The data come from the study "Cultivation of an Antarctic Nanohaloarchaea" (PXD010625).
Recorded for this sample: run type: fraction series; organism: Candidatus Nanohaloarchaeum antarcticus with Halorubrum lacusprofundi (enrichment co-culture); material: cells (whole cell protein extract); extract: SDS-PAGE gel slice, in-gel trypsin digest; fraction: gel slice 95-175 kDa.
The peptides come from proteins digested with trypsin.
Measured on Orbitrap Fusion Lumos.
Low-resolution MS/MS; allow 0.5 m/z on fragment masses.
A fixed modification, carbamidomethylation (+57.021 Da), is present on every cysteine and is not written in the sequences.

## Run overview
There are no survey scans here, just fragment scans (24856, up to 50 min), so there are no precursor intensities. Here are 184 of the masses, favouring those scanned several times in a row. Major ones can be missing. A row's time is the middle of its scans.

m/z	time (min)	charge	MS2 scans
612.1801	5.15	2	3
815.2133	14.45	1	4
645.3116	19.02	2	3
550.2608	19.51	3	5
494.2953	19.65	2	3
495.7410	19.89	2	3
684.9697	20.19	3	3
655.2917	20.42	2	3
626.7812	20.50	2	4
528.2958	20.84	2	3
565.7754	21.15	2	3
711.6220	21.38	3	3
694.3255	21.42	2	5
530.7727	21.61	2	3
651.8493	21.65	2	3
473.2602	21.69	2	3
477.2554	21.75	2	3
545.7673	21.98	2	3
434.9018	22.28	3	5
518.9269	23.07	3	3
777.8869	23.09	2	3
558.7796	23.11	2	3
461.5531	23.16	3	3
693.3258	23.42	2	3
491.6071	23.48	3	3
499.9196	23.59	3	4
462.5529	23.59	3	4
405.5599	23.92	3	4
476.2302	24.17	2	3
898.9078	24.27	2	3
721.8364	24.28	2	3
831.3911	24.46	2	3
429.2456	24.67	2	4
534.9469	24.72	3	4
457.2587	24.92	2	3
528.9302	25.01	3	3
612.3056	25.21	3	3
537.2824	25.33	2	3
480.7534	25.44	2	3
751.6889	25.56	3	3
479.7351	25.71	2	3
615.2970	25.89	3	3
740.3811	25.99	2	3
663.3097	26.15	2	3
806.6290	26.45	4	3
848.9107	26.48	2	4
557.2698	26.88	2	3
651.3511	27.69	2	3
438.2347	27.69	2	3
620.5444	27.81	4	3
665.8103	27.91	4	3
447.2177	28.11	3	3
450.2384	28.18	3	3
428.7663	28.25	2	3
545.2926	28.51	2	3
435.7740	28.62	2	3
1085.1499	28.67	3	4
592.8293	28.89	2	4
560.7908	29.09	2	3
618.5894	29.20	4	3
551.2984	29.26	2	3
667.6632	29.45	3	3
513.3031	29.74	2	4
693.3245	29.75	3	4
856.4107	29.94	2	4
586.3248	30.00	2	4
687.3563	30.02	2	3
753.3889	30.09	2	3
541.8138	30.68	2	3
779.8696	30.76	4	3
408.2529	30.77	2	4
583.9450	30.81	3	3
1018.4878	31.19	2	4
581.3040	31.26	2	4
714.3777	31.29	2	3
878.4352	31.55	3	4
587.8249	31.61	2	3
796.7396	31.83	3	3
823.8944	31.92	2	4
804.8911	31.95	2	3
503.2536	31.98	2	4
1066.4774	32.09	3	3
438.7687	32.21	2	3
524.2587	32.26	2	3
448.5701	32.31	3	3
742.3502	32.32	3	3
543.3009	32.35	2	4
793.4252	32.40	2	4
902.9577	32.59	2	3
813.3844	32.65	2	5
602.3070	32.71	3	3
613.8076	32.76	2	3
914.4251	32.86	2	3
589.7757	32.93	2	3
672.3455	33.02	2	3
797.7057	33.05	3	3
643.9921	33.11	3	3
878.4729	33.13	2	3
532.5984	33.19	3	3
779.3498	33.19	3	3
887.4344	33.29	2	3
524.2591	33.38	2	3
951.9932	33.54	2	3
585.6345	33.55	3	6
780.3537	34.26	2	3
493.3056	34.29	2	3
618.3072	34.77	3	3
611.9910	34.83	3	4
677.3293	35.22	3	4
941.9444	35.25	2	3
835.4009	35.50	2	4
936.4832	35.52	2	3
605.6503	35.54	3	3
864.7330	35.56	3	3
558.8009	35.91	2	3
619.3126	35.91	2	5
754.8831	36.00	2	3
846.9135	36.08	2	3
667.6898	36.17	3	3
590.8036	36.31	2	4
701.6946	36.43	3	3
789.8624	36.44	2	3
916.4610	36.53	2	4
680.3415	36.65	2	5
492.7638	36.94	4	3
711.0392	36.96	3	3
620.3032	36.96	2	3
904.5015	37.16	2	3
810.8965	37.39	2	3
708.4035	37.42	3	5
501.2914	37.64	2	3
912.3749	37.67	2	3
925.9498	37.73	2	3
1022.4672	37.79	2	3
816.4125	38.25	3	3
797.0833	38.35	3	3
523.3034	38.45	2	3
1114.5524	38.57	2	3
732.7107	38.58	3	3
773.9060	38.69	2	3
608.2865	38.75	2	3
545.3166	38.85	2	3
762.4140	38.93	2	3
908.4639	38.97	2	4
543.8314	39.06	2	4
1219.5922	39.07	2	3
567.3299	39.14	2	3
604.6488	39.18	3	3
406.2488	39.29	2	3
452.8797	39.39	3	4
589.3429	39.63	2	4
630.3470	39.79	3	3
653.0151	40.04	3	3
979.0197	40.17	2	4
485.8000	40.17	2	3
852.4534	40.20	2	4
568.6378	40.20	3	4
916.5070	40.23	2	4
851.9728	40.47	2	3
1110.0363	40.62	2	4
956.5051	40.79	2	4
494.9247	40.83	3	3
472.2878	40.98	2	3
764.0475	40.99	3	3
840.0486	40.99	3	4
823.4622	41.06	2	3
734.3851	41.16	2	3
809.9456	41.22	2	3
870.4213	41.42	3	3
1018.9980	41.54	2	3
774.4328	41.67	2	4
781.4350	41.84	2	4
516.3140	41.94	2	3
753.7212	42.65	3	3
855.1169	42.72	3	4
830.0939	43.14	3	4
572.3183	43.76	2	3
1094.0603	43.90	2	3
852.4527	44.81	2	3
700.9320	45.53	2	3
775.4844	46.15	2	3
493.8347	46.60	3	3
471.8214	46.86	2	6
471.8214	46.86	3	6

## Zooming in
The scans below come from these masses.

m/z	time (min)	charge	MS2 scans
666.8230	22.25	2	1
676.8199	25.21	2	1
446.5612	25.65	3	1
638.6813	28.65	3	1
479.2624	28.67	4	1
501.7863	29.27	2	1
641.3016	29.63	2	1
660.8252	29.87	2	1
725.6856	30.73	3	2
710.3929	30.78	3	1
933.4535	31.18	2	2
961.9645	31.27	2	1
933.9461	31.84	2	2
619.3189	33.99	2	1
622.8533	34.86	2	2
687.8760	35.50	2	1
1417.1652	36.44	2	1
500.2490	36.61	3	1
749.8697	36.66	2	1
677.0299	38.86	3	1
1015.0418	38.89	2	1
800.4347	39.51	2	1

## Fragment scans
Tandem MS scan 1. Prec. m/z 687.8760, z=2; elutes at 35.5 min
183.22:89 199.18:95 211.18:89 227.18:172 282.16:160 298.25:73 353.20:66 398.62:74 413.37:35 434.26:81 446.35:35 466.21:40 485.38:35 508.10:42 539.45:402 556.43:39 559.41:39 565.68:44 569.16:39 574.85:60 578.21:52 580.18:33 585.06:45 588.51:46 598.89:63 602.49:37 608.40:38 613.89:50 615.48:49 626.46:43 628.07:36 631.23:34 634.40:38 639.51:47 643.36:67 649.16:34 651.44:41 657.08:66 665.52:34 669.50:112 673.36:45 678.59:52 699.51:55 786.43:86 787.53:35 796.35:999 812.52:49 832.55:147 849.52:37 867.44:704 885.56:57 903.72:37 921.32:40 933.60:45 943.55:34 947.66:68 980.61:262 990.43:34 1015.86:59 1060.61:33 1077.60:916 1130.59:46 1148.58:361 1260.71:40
Proposed peptides:
1. LLAPIAPYMTER [0.99]
Marked peaks: 796.35 y6, 867.44 y7, 434.26 y7++, 980.61 y8, 1077.60 y9, 539.45 y9++, 1148.58 y10, 574.85 y10++, 227.18 b2, 298.25 b3, 849.52 y7-H2O, 1060.61 y9-NH3, 1130.59 y10-H2O, 199.18 a2

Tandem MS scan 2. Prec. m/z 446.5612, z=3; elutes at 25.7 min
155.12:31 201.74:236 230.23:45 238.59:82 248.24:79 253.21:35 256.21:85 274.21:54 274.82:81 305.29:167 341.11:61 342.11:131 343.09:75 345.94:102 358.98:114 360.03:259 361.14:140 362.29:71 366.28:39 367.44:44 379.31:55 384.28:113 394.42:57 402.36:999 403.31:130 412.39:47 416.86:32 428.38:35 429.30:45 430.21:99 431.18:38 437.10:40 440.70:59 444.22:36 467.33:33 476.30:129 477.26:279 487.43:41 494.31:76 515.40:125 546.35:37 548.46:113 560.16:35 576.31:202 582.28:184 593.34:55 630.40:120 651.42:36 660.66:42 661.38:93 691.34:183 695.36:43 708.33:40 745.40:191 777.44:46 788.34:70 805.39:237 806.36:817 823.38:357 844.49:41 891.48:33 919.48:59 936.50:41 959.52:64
Proposed peptides:
1. QLHDVDDLPGTK [0.99]
Marked peaks: 248.24 y2, 305.29 y3, 402.36 y4, 201.74 y4++, 515.40 y5, 630.40 y6, 745.40 y7, 844.49 y8, 959.52 y9, 379.31 b3, 494.31 b4, 593.34 b5, 708.33 b6, 823.38 b7, 412.39 b7++, 936.50 b8, 230.23 y2-H2O, 384.28 y4-H2O, 476.30 b4-H2O, 477.26 b4-NH3, 576.31 b5-NH3, 691.34 b6-NH3, 345.94 b6-H2O++, 805.39 b7-H2O, 919.48 b8-NH3, 403.31 y4 isotope

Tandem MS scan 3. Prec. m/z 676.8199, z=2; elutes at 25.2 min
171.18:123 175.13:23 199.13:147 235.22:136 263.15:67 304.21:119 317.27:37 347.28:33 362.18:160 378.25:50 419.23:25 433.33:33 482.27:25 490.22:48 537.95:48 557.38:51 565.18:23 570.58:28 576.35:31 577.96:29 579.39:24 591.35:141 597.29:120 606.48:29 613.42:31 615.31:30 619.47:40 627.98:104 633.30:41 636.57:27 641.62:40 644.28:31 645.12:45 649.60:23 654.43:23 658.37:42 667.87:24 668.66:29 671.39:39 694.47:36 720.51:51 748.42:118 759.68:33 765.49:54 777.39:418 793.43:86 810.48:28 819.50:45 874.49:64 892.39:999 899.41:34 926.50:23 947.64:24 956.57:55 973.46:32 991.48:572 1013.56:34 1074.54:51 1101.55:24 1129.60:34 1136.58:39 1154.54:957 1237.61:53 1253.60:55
Proposed peptides:
1. VVYVDGETADER [0.99]
Marked peaks: 175.13 y1, 304.21 y2, 419.23 y3, 490.22 y4, 591.35 y5, 777.39 y7, 892.39 y8, 991.48 y9, 1154.54 y10, 577.96 y10++, 1253.60 y11, 199.13 b2, 362.18 b3, 576.35 b5, 633.30 b6, 874.49 y8-H2O, 973.46 y9-H2O, 1136.58 y10-H2O, 615.31 b6-H2O, 171.18 a2, 433.33 a4, 667.87 p-H2O++

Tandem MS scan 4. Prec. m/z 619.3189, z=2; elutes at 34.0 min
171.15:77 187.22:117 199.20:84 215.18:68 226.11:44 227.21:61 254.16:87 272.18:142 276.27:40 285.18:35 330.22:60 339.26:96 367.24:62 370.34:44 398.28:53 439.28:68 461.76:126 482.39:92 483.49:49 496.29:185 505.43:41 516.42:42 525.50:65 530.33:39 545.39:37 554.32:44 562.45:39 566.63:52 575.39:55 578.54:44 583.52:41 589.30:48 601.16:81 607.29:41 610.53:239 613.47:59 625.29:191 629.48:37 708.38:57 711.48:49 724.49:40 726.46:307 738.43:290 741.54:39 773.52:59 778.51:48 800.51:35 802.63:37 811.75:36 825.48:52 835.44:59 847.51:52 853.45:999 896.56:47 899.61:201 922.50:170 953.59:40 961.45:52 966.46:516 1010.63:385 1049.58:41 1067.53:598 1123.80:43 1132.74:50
Proposed peptides:
1. GLTLDLEGYEK [0.99]
Marked peaks: 276.27 y2, 439.28 y3, 496.29 y4, 625.29 y5, 738.43 y6, 853.45 y7, 966.46 y8, 1067.53 y9, 171.15 b2, 272.18 b3, 613.47 b6, 607.29 y5-H2O, 835.44 y7-H2O, 1049.58 y9-H2O, 254.16 b3-H2O, 367.24 b4-H2O, 482.39 b5-H2O, 724.49 b7-H2O, 610.53 p-H2O++

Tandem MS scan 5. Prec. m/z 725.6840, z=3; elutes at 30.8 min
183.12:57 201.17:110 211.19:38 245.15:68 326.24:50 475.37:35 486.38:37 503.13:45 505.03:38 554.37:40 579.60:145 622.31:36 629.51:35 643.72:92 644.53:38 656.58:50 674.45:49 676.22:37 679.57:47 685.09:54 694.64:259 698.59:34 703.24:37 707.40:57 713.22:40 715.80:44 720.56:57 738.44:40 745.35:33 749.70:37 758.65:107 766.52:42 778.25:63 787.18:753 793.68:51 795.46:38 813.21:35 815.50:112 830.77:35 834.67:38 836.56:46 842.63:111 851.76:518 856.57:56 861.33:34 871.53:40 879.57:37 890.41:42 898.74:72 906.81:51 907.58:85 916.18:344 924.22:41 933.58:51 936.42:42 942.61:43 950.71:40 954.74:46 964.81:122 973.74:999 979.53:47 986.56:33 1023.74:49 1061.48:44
Proposed peptides:
1. EVDEEGQTEWRPLETTVR with an M+1 precursor [0.95]
Marked peaks: 815.50 y7, 579.60 y9++, 694.64 y11++, 758.65 y12++, 851.76 y14++, 916.18 y15++, 973.74 y16++, 842.63 y14-H2O++, 211.19 b2-H2O, 201.17 a2, 787.18 y13++ or b7, 964.81 y16-H2O++ or y16-NH3++

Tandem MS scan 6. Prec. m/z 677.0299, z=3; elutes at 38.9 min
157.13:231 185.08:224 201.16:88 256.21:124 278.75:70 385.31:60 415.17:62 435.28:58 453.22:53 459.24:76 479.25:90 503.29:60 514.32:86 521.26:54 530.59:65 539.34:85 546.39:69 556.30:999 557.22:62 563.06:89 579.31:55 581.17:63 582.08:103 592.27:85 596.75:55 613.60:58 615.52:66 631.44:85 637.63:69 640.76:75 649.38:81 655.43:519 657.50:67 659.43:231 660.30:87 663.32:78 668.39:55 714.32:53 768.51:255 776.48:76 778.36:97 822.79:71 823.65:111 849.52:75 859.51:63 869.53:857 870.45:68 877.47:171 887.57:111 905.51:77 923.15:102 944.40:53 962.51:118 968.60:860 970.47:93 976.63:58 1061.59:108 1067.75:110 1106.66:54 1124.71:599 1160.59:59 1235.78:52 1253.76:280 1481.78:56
Proposed peptides:
1. ALAEYDLEGVVTIVPFHR [0.99]
Marked peaks: 459.24 y3, 556.30 y4, 278.75 y4++, 655.43 y5, 768.51 y6, 869.53 y7, 435.28 y7++, 968.60 y8, 1067.75 y9, 1124.71 y10, 563.06 y10++, 1253.76 y11, 1481.78 y13, 887.57 y15++, 592.27 y15+++, 923.15 y16++, 185.08 b2, 256.21 b3, 385.31 b4, 663.32 b6, 776.48 b7, 905.51 b8, 962.51 b9, 1061.59 b10, 1160.59 b11, 631.44 b12++, 859.51 b16++, 539.34 y4-NH3, 1106.66 y10-H2O, 1235.78 y11-H2O, 970.47 y17-H2O++, 944.40 b9-H2O, 877.47 a8, 157.13 y1-H2O or a2, 557.22 y4 isotope, 870.45 y7 isotope

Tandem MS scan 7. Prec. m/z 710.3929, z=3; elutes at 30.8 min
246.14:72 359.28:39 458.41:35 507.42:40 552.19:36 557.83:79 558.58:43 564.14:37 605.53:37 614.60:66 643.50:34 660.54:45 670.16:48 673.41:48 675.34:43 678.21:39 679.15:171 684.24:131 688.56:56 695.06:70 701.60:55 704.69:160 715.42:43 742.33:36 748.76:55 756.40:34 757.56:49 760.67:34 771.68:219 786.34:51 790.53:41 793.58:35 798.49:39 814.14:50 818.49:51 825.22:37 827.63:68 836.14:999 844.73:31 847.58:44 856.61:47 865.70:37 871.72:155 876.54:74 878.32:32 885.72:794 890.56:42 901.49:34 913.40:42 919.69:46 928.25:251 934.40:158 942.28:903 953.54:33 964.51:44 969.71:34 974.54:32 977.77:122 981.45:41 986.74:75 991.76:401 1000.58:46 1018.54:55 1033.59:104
Proposed peptides:
1. RIETVREELTEGQEVLVK with an M+1 precursor [0.99]
Marked peaks: 246.14 y2, 359.28 y3, 458.41 y4, 715.42 y6, 901.49 y8, 679.15 b11++, 771.68 b13++, 836.14 b14++, 885.72 b15++, 942.28 b16++, 991.76 b17++, 977.77 y17-H2O++

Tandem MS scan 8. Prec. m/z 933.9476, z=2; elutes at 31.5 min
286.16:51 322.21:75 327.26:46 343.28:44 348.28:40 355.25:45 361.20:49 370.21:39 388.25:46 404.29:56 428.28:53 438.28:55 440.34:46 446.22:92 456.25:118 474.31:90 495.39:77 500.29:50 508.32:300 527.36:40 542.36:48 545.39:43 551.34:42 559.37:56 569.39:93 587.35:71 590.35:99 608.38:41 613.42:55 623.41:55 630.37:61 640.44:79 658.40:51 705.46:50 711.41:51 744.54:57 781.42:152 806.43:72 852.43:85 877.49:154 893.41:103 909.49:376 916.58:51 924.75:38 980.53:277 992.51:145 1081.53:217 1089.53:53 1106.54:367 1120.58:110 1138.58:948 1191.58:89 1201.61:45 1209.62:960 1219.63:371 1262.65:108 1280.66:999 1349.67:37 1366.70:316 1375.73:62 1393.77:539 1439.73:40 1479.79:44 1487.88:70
Proposed peptides:
1. TSN[+0.9840]GLLAAGTAGAGTDGEFR [0.90]
Marked peaks: 322.21 y2, 508.32 y4, 623.41 y5, 781.42 y7, 852.43 y8, 909.49 y9, 980.53 y10, 1081.53 y11, 1138.58 y12, 1209.62 y13, 1280.66 y14, 1393.77 y15, 361.20 b4, 474.31 b5, 587.35 b6, 658.40 b7, 1120.58 y12-H2O, 1191.58 y13-H2O, 1262.65 y14-H2O, 1375.73 y15-H2O, 286.16 b3-H2O, 343.28 b4-H2O, 456.25 b5-H2O, 569.39 b6-H2O, 640.44 b7-H2O, 711.41 b8-H2O, 446.22 a5, 559.37 a6, 630.37 a7

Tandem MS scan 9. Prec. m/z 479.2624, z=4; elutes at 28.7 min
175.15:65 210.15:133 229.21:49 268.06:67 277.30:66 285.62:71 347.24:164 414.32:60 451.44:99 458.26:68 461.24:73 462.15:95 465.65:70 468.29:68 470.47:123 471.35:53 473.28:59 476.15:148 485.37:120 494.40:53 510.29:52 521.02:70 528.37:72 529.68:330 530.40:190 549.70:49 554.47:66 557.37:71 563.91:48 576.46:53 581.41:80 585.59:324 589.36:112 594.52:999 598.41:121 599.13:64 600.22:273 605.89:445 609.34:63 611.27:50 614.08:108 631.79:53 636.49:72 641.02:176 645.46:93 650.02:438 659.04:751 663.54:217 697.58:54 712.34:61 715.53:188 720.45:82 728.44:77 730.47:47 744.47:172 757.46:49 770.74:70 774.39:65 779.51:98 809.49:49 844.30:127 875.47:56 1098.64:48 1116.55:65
Proposed peptides:
1. VKEQLEEARIELETAR [0.99]
Marked peaks: 175.15 y1, 347.24 y3, 476.15 y4, 589.36 y5, 494.40 y8++, 529.68 y9++, 594.52 y10++, 659.04 y11++, 715.53 y12++, 779.51 y13++, 844.30 y14++, 605.89 y15+++, 485.37 b4, 598.41 b5, 663.54 b11++, 229.21 y2-NH3, 458.26 y4-H2O, 585.59 y10-H2O++, 650.02 y11-H2O++, 210.15 b2-H2O, 468.29 b4-NH3, 581.41 b5-NH3

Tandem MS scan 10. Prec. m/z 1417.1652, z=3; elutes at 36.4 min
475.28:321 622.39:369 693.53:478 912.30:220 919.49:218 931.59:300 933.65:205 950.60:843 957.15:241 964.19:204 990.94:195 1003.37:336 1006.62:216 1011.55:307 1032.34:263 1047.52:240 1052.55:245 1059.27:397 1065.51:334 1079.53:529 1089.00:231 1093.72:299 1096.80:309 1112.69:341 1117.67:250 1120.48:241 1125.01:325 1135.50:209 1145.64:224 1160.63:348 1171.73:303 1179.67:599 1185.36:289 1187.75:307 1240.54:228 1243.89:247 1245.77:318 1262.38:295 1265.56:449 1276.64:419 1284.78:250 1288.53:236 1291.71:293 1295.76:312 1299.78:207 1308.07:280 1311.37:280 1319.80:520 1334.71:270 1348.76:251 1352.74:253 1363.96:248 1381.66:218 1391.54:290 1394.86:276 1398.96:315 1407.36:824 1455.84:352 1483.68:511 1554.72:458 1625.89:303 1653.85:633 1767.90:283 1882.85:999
Proposed peptides: no confident match

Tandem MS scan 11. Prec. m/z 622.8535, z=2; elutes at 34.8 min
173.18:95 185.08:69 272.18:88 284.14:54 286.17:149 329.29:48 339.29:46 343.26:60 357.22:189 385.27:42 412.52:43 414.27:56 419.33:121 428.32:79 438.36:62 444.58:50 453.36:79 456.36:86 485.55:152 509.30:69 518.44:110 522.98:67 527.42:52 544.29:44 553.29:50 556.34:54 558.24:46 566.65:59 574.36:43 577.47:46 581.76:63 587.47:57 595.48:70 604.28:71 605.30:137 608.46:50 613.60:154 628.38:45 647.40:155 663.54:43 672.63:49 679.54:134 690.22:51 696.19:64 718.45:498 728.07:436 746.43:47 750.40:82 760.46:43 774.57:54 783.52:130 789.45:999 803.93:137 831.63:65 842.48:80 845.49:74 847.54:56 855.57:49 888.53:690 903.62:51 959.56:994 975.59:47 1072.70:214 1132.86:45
Proposed peptides:
1. TAIAVAAEVFPR [0.99]
Marked peaks: 272.18 y2, 419.33 y3, 518.44 y4, 647.40 y5, 718.45 y6, 789.45 y7, 888.53 y8, 959.56 y9, 1072.70 y10, 173.18 b2, 286.17 b3, 357.22 b4, 456.36 b5, 527.42 b6, 339.29 b4-H2O, 438.36 b5-H2O, 509.30 b6-H2O, 329.29 a4, 428.32 a5

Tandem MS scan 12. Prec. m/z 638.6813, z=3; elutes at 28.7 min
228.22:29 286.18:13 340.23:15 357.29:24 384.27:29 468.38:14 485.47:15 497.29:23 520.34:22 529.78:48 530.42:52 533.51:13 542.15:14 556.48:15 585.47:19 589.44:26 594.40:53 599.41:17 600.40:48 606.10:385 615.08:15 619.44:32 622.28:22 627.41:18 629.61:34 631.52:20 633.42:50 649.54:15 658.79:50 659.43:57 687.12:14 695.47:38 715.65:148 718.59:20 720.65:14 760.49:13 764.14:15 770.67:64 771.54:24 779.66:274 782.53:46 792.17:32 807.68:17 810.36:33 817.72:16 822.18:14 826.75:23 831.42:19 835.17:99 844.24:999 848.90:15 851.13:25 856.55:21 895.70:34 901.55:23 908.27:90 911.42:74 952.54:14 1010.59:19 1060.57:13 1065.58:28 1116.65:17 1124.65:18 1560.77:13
Same neutral mass as scan 9, in a different charge state and at about the same time. Shared peaks include that scan's y5, y9++, y10++, y11++, y12++, y13++, y14++ and y15+++.
Proposed peptides:
1. VKEQLEEARIELETAR [0.99]
Marked peaks: 589.44 y5, 718.59 y6, 529.78 y9++, 594.40 y10++, 658.79 y11++, 715.65 y12++, 779.66 y13++, 844.24 y14++, 908.27 y15++, 606.10 y15+++, 228.22 b2, 357.29 b3, 856.55 b7, 1065.58 b9-H2O, 835.17 b14++ or y14-H2O++

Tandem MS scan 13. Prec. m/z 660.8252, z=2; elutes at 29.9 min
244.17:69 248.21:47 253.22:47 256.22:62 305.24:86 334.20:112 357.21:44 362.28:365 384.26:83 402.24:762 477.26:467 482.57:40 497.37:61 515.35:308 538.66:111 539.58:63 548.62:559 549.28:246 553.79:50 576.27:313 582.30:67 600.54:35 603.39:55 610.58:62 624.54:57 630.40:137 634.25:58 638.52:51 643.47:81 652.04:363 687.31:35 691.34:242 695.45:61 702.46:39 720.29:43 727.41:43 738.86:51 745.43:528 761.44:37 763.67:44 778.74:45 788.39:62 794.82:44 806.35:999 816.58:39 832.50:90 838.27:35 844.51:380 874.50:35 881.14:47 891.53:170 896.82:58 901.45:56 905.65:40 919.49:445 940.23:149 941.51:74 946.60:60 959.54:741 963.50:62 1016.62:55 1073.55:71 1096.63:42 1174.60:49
Compared with scan 2, the neutral mass is about 17.03 Da lighter. Shared peaks include that scan's y2, y3, y4, y5, y6, y7, y8 and y9. Shifted by that mass: scan 2's b3 to 362.28, b4 to 477.26, b5 to 576.27, b6 to 691.34, b7 to 806.35.
Proposed peptides:
1. [-17.0265]-QLHDVDDLPGTK [0.99]
Marked peaks: 248.21 y2, 305.24 y3, 402.24 y4, 515.35 y5, 630.40 y6, 745.43 y7, 844.51 y8, 959.54 y9, 1096.63 y10, 362.28 b3, 477.26 b4, 576.27 b5, 691.34 b6, 806.35 b7, 919.49 b8, 1016.62 b9, 1073.55 b10, 1174.60 b11, 384.26 y4-H2O, 497.37 y5-H2O, 727.41 y7-H2O, 941.51 y9-H2O, 788.39 b7-H2O, 901.45 b8-H2O, 334.20 a3, 891.53 a8, 652.04 p-H2O++

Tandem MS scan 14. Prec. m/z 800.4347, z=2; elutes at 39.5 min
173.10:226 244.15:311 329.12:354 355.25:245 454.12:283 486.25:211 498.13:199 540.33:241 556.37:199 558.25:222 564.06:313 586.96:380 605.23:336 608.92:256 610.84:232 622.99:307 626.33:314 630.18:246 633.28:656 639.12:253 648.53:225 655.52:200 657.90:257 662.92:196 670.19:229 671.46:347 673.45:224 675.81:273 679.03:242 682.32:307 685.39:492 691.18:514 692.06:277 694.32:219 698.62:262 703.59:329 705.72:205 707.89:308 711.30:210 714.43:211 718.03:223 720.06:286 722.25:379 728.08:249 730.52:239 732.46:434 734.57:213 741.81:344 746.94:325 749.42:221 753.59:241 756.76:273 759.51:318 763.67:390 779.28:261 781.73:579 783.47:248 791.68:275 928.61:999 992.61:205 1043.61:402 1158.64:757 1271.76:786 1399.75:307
Proposed peptides: not identified

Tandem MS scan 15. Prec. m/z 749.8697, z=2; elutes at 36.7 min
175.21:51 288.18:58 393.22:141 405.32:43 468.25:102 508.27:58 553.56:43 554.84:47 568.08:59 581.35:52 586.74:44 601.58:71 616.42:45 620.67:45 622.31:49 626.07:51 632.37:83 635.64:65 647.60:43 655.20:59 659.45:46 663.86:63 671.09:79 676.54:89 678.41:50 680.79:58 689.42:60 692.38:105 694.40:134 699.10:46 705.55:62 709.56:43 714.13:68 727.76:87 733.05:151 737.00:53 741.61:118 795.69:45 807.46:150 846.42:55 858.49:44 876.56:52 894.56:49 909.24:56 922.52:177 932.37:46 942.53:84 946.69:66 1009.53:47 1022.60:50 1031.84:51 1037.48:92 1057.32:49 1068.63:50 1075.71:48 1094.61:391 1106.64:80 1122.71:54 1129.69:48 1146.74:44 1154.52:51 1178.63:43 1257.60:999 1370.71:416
Proposed peptides:
1. KLYGDDLWDAFR [0.99]
Marked peaks: 175.21 y1, 393.22 y3, 508.27 y4, 694.40 y5, 807.46 y6, 922.52 y7, 1037.48 y8, 1094.61 y9, 1257.60 y10, 1370.71 y11, 405.32 b3, 692.38 b6, 1106.64 b9

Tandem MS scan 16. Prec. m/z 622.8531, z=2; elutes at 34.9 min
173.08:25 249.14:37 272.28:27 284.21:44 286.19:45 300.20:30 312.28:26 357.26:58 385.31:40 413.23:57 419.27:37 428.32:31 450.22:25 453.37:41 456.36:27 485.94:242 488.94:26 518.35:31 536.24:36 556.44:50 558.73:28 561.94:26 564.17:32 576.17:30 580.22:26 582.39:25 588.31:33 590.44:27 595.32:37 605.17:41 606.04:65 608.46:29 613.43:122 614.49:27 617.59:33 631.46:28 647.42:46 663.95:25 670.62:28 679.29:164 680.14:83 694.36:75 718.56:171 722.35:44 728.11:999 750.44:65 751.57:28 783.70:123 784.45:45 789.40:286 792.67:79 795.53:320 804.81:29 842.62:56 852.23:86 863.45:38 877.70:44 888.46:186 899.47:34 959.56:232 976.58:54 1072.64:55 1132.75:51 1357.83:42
The same precursor as scan 11 and at about the same time. Recurring here: scan 11's y3, y4, y5, y6, y7, y8, y9 and y10.
Proposed peptides:
1. TAIAVAAEVFPR [0.99]
Marked peaks: 272.28 y2, 419.27 y3, 518.35 y4, 647.42 y5, 718.56 y6, 789.40 y7, 888.46 y8, 959.56 y9, 1072.64 y10, 173.08 b2, 286.19 b3, 357.26 b4, 456.36 b5, 428.32 a5

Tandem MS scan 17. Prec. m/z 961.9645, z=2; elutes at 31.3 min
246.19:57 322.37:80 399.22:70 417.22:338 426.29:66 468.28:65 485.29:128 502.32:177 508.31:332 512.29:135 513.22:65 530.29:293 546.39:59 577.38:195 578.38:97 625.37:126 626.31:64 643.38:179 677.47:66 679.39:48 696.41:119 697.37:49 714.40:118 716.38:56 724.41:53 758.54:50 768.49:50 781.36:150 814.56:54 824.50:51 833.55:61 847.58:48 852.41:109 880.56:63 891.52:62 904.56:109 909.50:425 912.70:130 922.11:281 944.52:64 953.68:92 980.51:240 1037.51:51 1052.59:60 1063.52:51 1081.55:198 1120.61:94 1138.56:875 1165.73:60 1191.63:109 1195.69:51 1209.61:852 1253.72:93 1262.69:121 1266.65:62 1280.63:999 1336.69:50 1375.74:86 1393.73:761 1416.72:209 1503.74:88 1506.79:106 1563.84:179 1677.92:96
Proposed peptides: unassigned

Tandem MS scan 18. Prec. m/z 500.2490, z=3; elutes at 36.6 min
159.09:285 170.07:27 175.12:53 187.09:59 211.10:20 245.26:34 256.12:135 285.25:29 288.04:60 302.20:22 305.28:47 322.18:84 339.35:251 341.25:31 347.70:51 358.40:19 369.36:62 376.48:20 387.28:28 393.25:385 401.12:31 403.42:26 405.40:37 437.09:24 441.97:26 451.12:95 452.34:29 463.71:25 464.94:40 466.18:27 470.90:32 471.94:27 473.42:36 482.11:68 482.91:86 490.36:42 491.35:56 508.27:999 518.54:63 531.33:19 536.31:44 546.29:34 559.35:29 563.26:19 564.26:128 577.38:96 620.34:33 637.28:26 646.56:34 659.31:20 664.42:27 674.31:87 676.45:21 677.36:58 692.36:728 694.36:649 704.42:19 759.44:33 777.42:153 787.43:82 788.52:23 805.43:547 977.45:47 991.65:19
The same neutral mass as scan 15, in a different charge state and at about the same time. Recurring here: scan 15's b3, b6, y1, y3, y4 and y5.
Proposed peptides:
1. KLYGDDLWDAFR [0.99]
Marked peaks: 175.12 y1, 322.18 y2, 393.25 y3, 508.27 y4, 694.36 y5, 347.70 y5++, 405.40 b3, 577.38 b5, 692.36 b6, 805.43 b7, 403.42 b7++, 991.65 b8, 490.36 y4-H2O, 387.28 b3-H2O, 559.35 b5-H2O, 674.31 b6-H2O, 787.43 b7-H2O, 777.42 a7, 159.09 imm. W, 788.52 b7-H2O isotope

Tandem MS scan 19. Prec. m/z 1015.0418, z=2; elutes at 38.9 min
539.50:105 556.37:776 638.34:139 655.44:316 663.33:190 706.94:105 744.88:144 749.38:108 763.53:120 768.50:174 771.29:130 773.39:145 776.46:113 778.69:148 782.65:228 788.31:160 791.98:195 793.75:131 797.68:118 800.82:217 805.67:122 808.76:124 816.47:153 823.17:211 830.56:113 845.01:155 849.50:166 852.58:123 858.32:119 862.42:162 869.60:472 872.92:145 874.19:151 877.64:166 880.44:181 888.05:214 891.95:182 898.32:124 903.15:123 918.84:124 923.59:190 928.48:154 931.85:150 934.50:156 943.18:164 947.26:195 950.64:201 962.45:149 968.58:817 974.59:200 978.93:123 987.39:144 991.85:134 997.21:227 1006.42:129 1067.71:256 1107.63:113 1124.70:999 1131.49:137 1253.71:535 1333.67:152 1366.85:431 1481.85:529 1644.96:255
The same neutral mass as scan 6, in a different charge state and at about the same time. Recurring here: scan 6's y5, y6, y7, y8, y9, y10, y11 and y13.
Proposed peptides:
1. ALAEYDLEGVVTIVPFHR [0.99]
Marked peaks: 556.37 y4, 655.44 y5, 768.50 y6, 869.60 y7, 968.58 y8, 1067.71 y9, 1124.70 y10, 1253.71 y11, 1366.85 y12, 1481.85 y13, 1644.96 y14, 823.17 y14++, 663.33 b6, 776.46 b7, 962.45 b9, 950.64 y8-H2O, 934.50 a9

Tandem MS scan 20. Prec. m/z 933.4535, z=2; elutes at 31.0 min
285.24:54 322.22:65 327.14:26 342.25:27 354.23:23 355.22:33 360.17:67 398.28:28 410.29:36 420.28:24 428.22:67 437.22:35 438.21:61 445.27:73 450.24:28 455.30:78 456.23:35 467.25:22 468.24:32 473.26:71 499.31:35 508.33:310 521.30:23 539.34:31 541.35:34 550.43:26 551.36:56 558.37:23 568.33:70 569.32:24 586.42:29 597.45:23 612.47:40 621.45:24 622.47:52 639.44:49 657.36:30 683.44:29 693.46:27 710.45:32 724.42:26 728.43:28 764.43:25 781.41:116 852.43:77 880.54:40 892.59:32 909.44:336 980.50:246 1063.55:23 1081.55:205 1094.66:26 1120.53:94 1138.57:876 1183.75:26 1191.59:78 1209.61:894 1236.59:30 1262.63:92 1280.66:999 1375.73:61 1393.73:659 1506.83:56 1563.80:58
Compared with scan 8, this peptide measures about 0.99 Da lighter. Shared peaks include scan 8's y8, y9, y10, y11, y12, y13, y14 and y15.
Proposed peptides:
1. TSNGLLAAGTAGAGTDGEFR [0.99]
Marked peaks: 322.22 y2, 508.33 y4, 724.42 y6, 781.41 y7, 852.43 y8, 909.44 y9, 980.50 y10, 1081.55 y11, 541.35 y11++, 1138.57 y12, 1209.61 y13, 1280.66 y14, 1393.73 y15, 1506.83 y16, 1563.80 y17, 360.17 b4, 473.26 b5, 586.42 b6, 657.36 b7, 728.43 b8, 764.43 y7-NH3, 1063.55 y11-H2O, 1120.53 y12-H2O, 1191.59 y13-H2O, 1262.63 y14-H2O, 1375.73 y15-H2O, 285.24 b3-H2O, 342.25 b4-H2O, 455.30 b5-H2O, 568.33 b6-H2O, 639.44 b7-H2O, 710.45 b8-H2O, 445.27 a5, 558.37 a6

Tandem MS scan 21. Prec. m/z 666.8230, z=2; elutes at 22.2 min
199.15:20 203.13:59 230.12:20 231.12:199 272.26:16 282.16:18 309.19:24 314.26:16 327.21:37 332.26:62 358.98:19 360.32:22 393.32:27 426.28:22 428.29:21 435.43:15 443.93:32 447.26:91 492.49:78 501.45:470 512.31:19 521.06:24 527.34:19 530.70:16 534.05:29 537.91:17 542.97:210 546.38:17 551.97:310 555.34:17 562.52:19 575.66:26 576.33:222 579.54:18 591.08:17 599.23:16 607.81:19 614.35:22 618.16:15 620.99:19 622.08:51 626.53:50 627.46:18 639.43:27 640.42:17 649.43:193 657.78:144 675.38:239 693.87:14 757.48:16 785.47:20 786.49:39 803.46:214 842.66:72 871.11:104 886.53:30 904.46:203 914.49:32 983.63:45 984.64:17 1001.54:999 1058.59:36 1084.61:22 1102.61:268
Proposed peptides: no peptide assigned

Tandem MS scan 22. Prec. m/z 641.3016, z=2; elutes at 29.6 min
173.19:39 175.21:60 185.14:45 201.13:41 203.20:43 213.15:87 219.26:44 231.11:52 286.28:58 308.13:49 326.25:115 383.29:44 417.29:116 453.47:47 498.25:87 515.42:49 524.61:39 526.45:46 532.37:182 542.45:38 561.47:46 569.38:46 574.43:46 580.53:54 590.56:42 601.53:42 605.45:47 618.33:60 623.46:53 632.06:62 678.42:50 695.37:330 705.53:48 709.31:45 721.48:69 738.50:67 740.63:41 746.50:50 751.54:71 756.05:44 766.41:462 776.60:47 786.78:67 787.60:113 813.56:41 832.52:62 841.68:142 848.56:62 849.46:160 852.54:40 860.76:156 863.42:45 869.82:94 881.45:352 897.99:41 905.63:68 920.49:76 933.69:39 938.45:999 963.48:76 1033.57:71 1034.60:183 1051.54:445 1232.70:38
Proposed peptides:
1. ETLGDAYDLER [0.99]
Marked peaks: 175.21 y1, 417.29 y3, 532.37 y4, 695.37 y5, 766.41 y6, 881.45 y7, 938.45 y8, 1051.54 y9, 526.45 y9++, 231.11 b2, 286.28 y2-H2O, 678.42 y5-NH3, 863.42 y7-H2O, 920.49 y8-H2O, 1033.57 y9-H2O, 1034.60 y9-NH3, 213.15 b2-H2O, 326.25 b3-H2O, 383.29 b4-H2O, 498.25 b5-H2O, 569.38 b6-H2O, 203.20 a2

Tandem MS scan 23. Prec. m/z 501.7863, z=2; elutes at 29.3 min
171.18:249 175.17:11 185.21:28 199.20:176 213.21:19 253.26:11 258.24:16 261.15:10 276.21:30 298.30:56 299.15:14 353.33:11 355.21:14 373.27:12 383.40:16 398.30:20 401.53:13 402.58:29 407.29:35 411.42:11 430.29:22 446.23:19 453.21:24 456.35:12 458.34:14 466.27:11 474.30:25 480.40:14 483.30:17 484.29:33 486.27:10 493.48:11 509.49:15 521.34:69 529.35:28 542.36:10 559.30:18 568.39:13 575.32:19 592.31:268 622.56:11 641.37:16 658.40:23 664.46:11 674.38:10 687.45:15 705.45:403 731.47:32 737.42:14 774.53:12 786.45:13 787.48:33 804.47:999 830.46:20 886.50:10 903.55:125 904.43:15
Proposed peptides:
1. VVVLANMEK [0.99]
Marked peaks: 276.21 y2, 407.29 y3, 521.34 y4, 592.31 y5, 705.45 y6, 804.47 y7, 903.55 y8, 199.20 b2, 298.30 b3, 787.48 y7-NH3, 171.18 a2, 904.43 y8 isotope

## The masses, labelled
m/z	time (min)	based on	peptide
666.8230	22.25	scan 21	unknown
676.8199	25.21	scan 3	VVYVDGETADER
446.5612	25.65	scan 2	QLHDVDDLPGTK
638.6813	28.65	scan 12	VKEQLEEARIELETAR
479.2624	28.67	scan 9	VKEQLEEARIELETAR
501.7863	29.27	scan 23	VVVLANMEK
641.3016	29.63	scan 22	ETLGDAYDLER
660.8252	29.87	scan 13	[-17.0265]-QLHDVDDLPGTK
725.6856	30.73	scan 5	EVDEEGQTEWRPLETTVR with an M+1 precursor
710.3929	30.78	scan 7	RIETVREELTEGQEVLVK with an M+1 precursor
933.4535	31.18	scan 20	TSNGLLAAGTAGAGTDGEFR
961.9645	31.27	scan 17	unknown
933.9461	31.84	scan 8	TSN[+0.9840]GLLAAGTAGAGTDGEFR
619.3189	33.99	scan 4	GLTLDLEGYEK
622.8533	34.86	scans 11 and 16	TAIAVAAEVFPR
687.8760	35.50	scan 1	LLAPIAPYMTER
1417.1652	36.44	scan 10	unknown
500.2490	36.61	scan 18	KLYGDDLWDAFR
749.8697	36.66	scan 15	KLYGDDLWDAFR
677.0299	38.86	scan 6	ALAEYDLEGVVTIVPFHR
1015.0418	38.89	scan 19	ALAEYDLEGVVTIVPFHR
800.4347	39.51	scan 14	unknown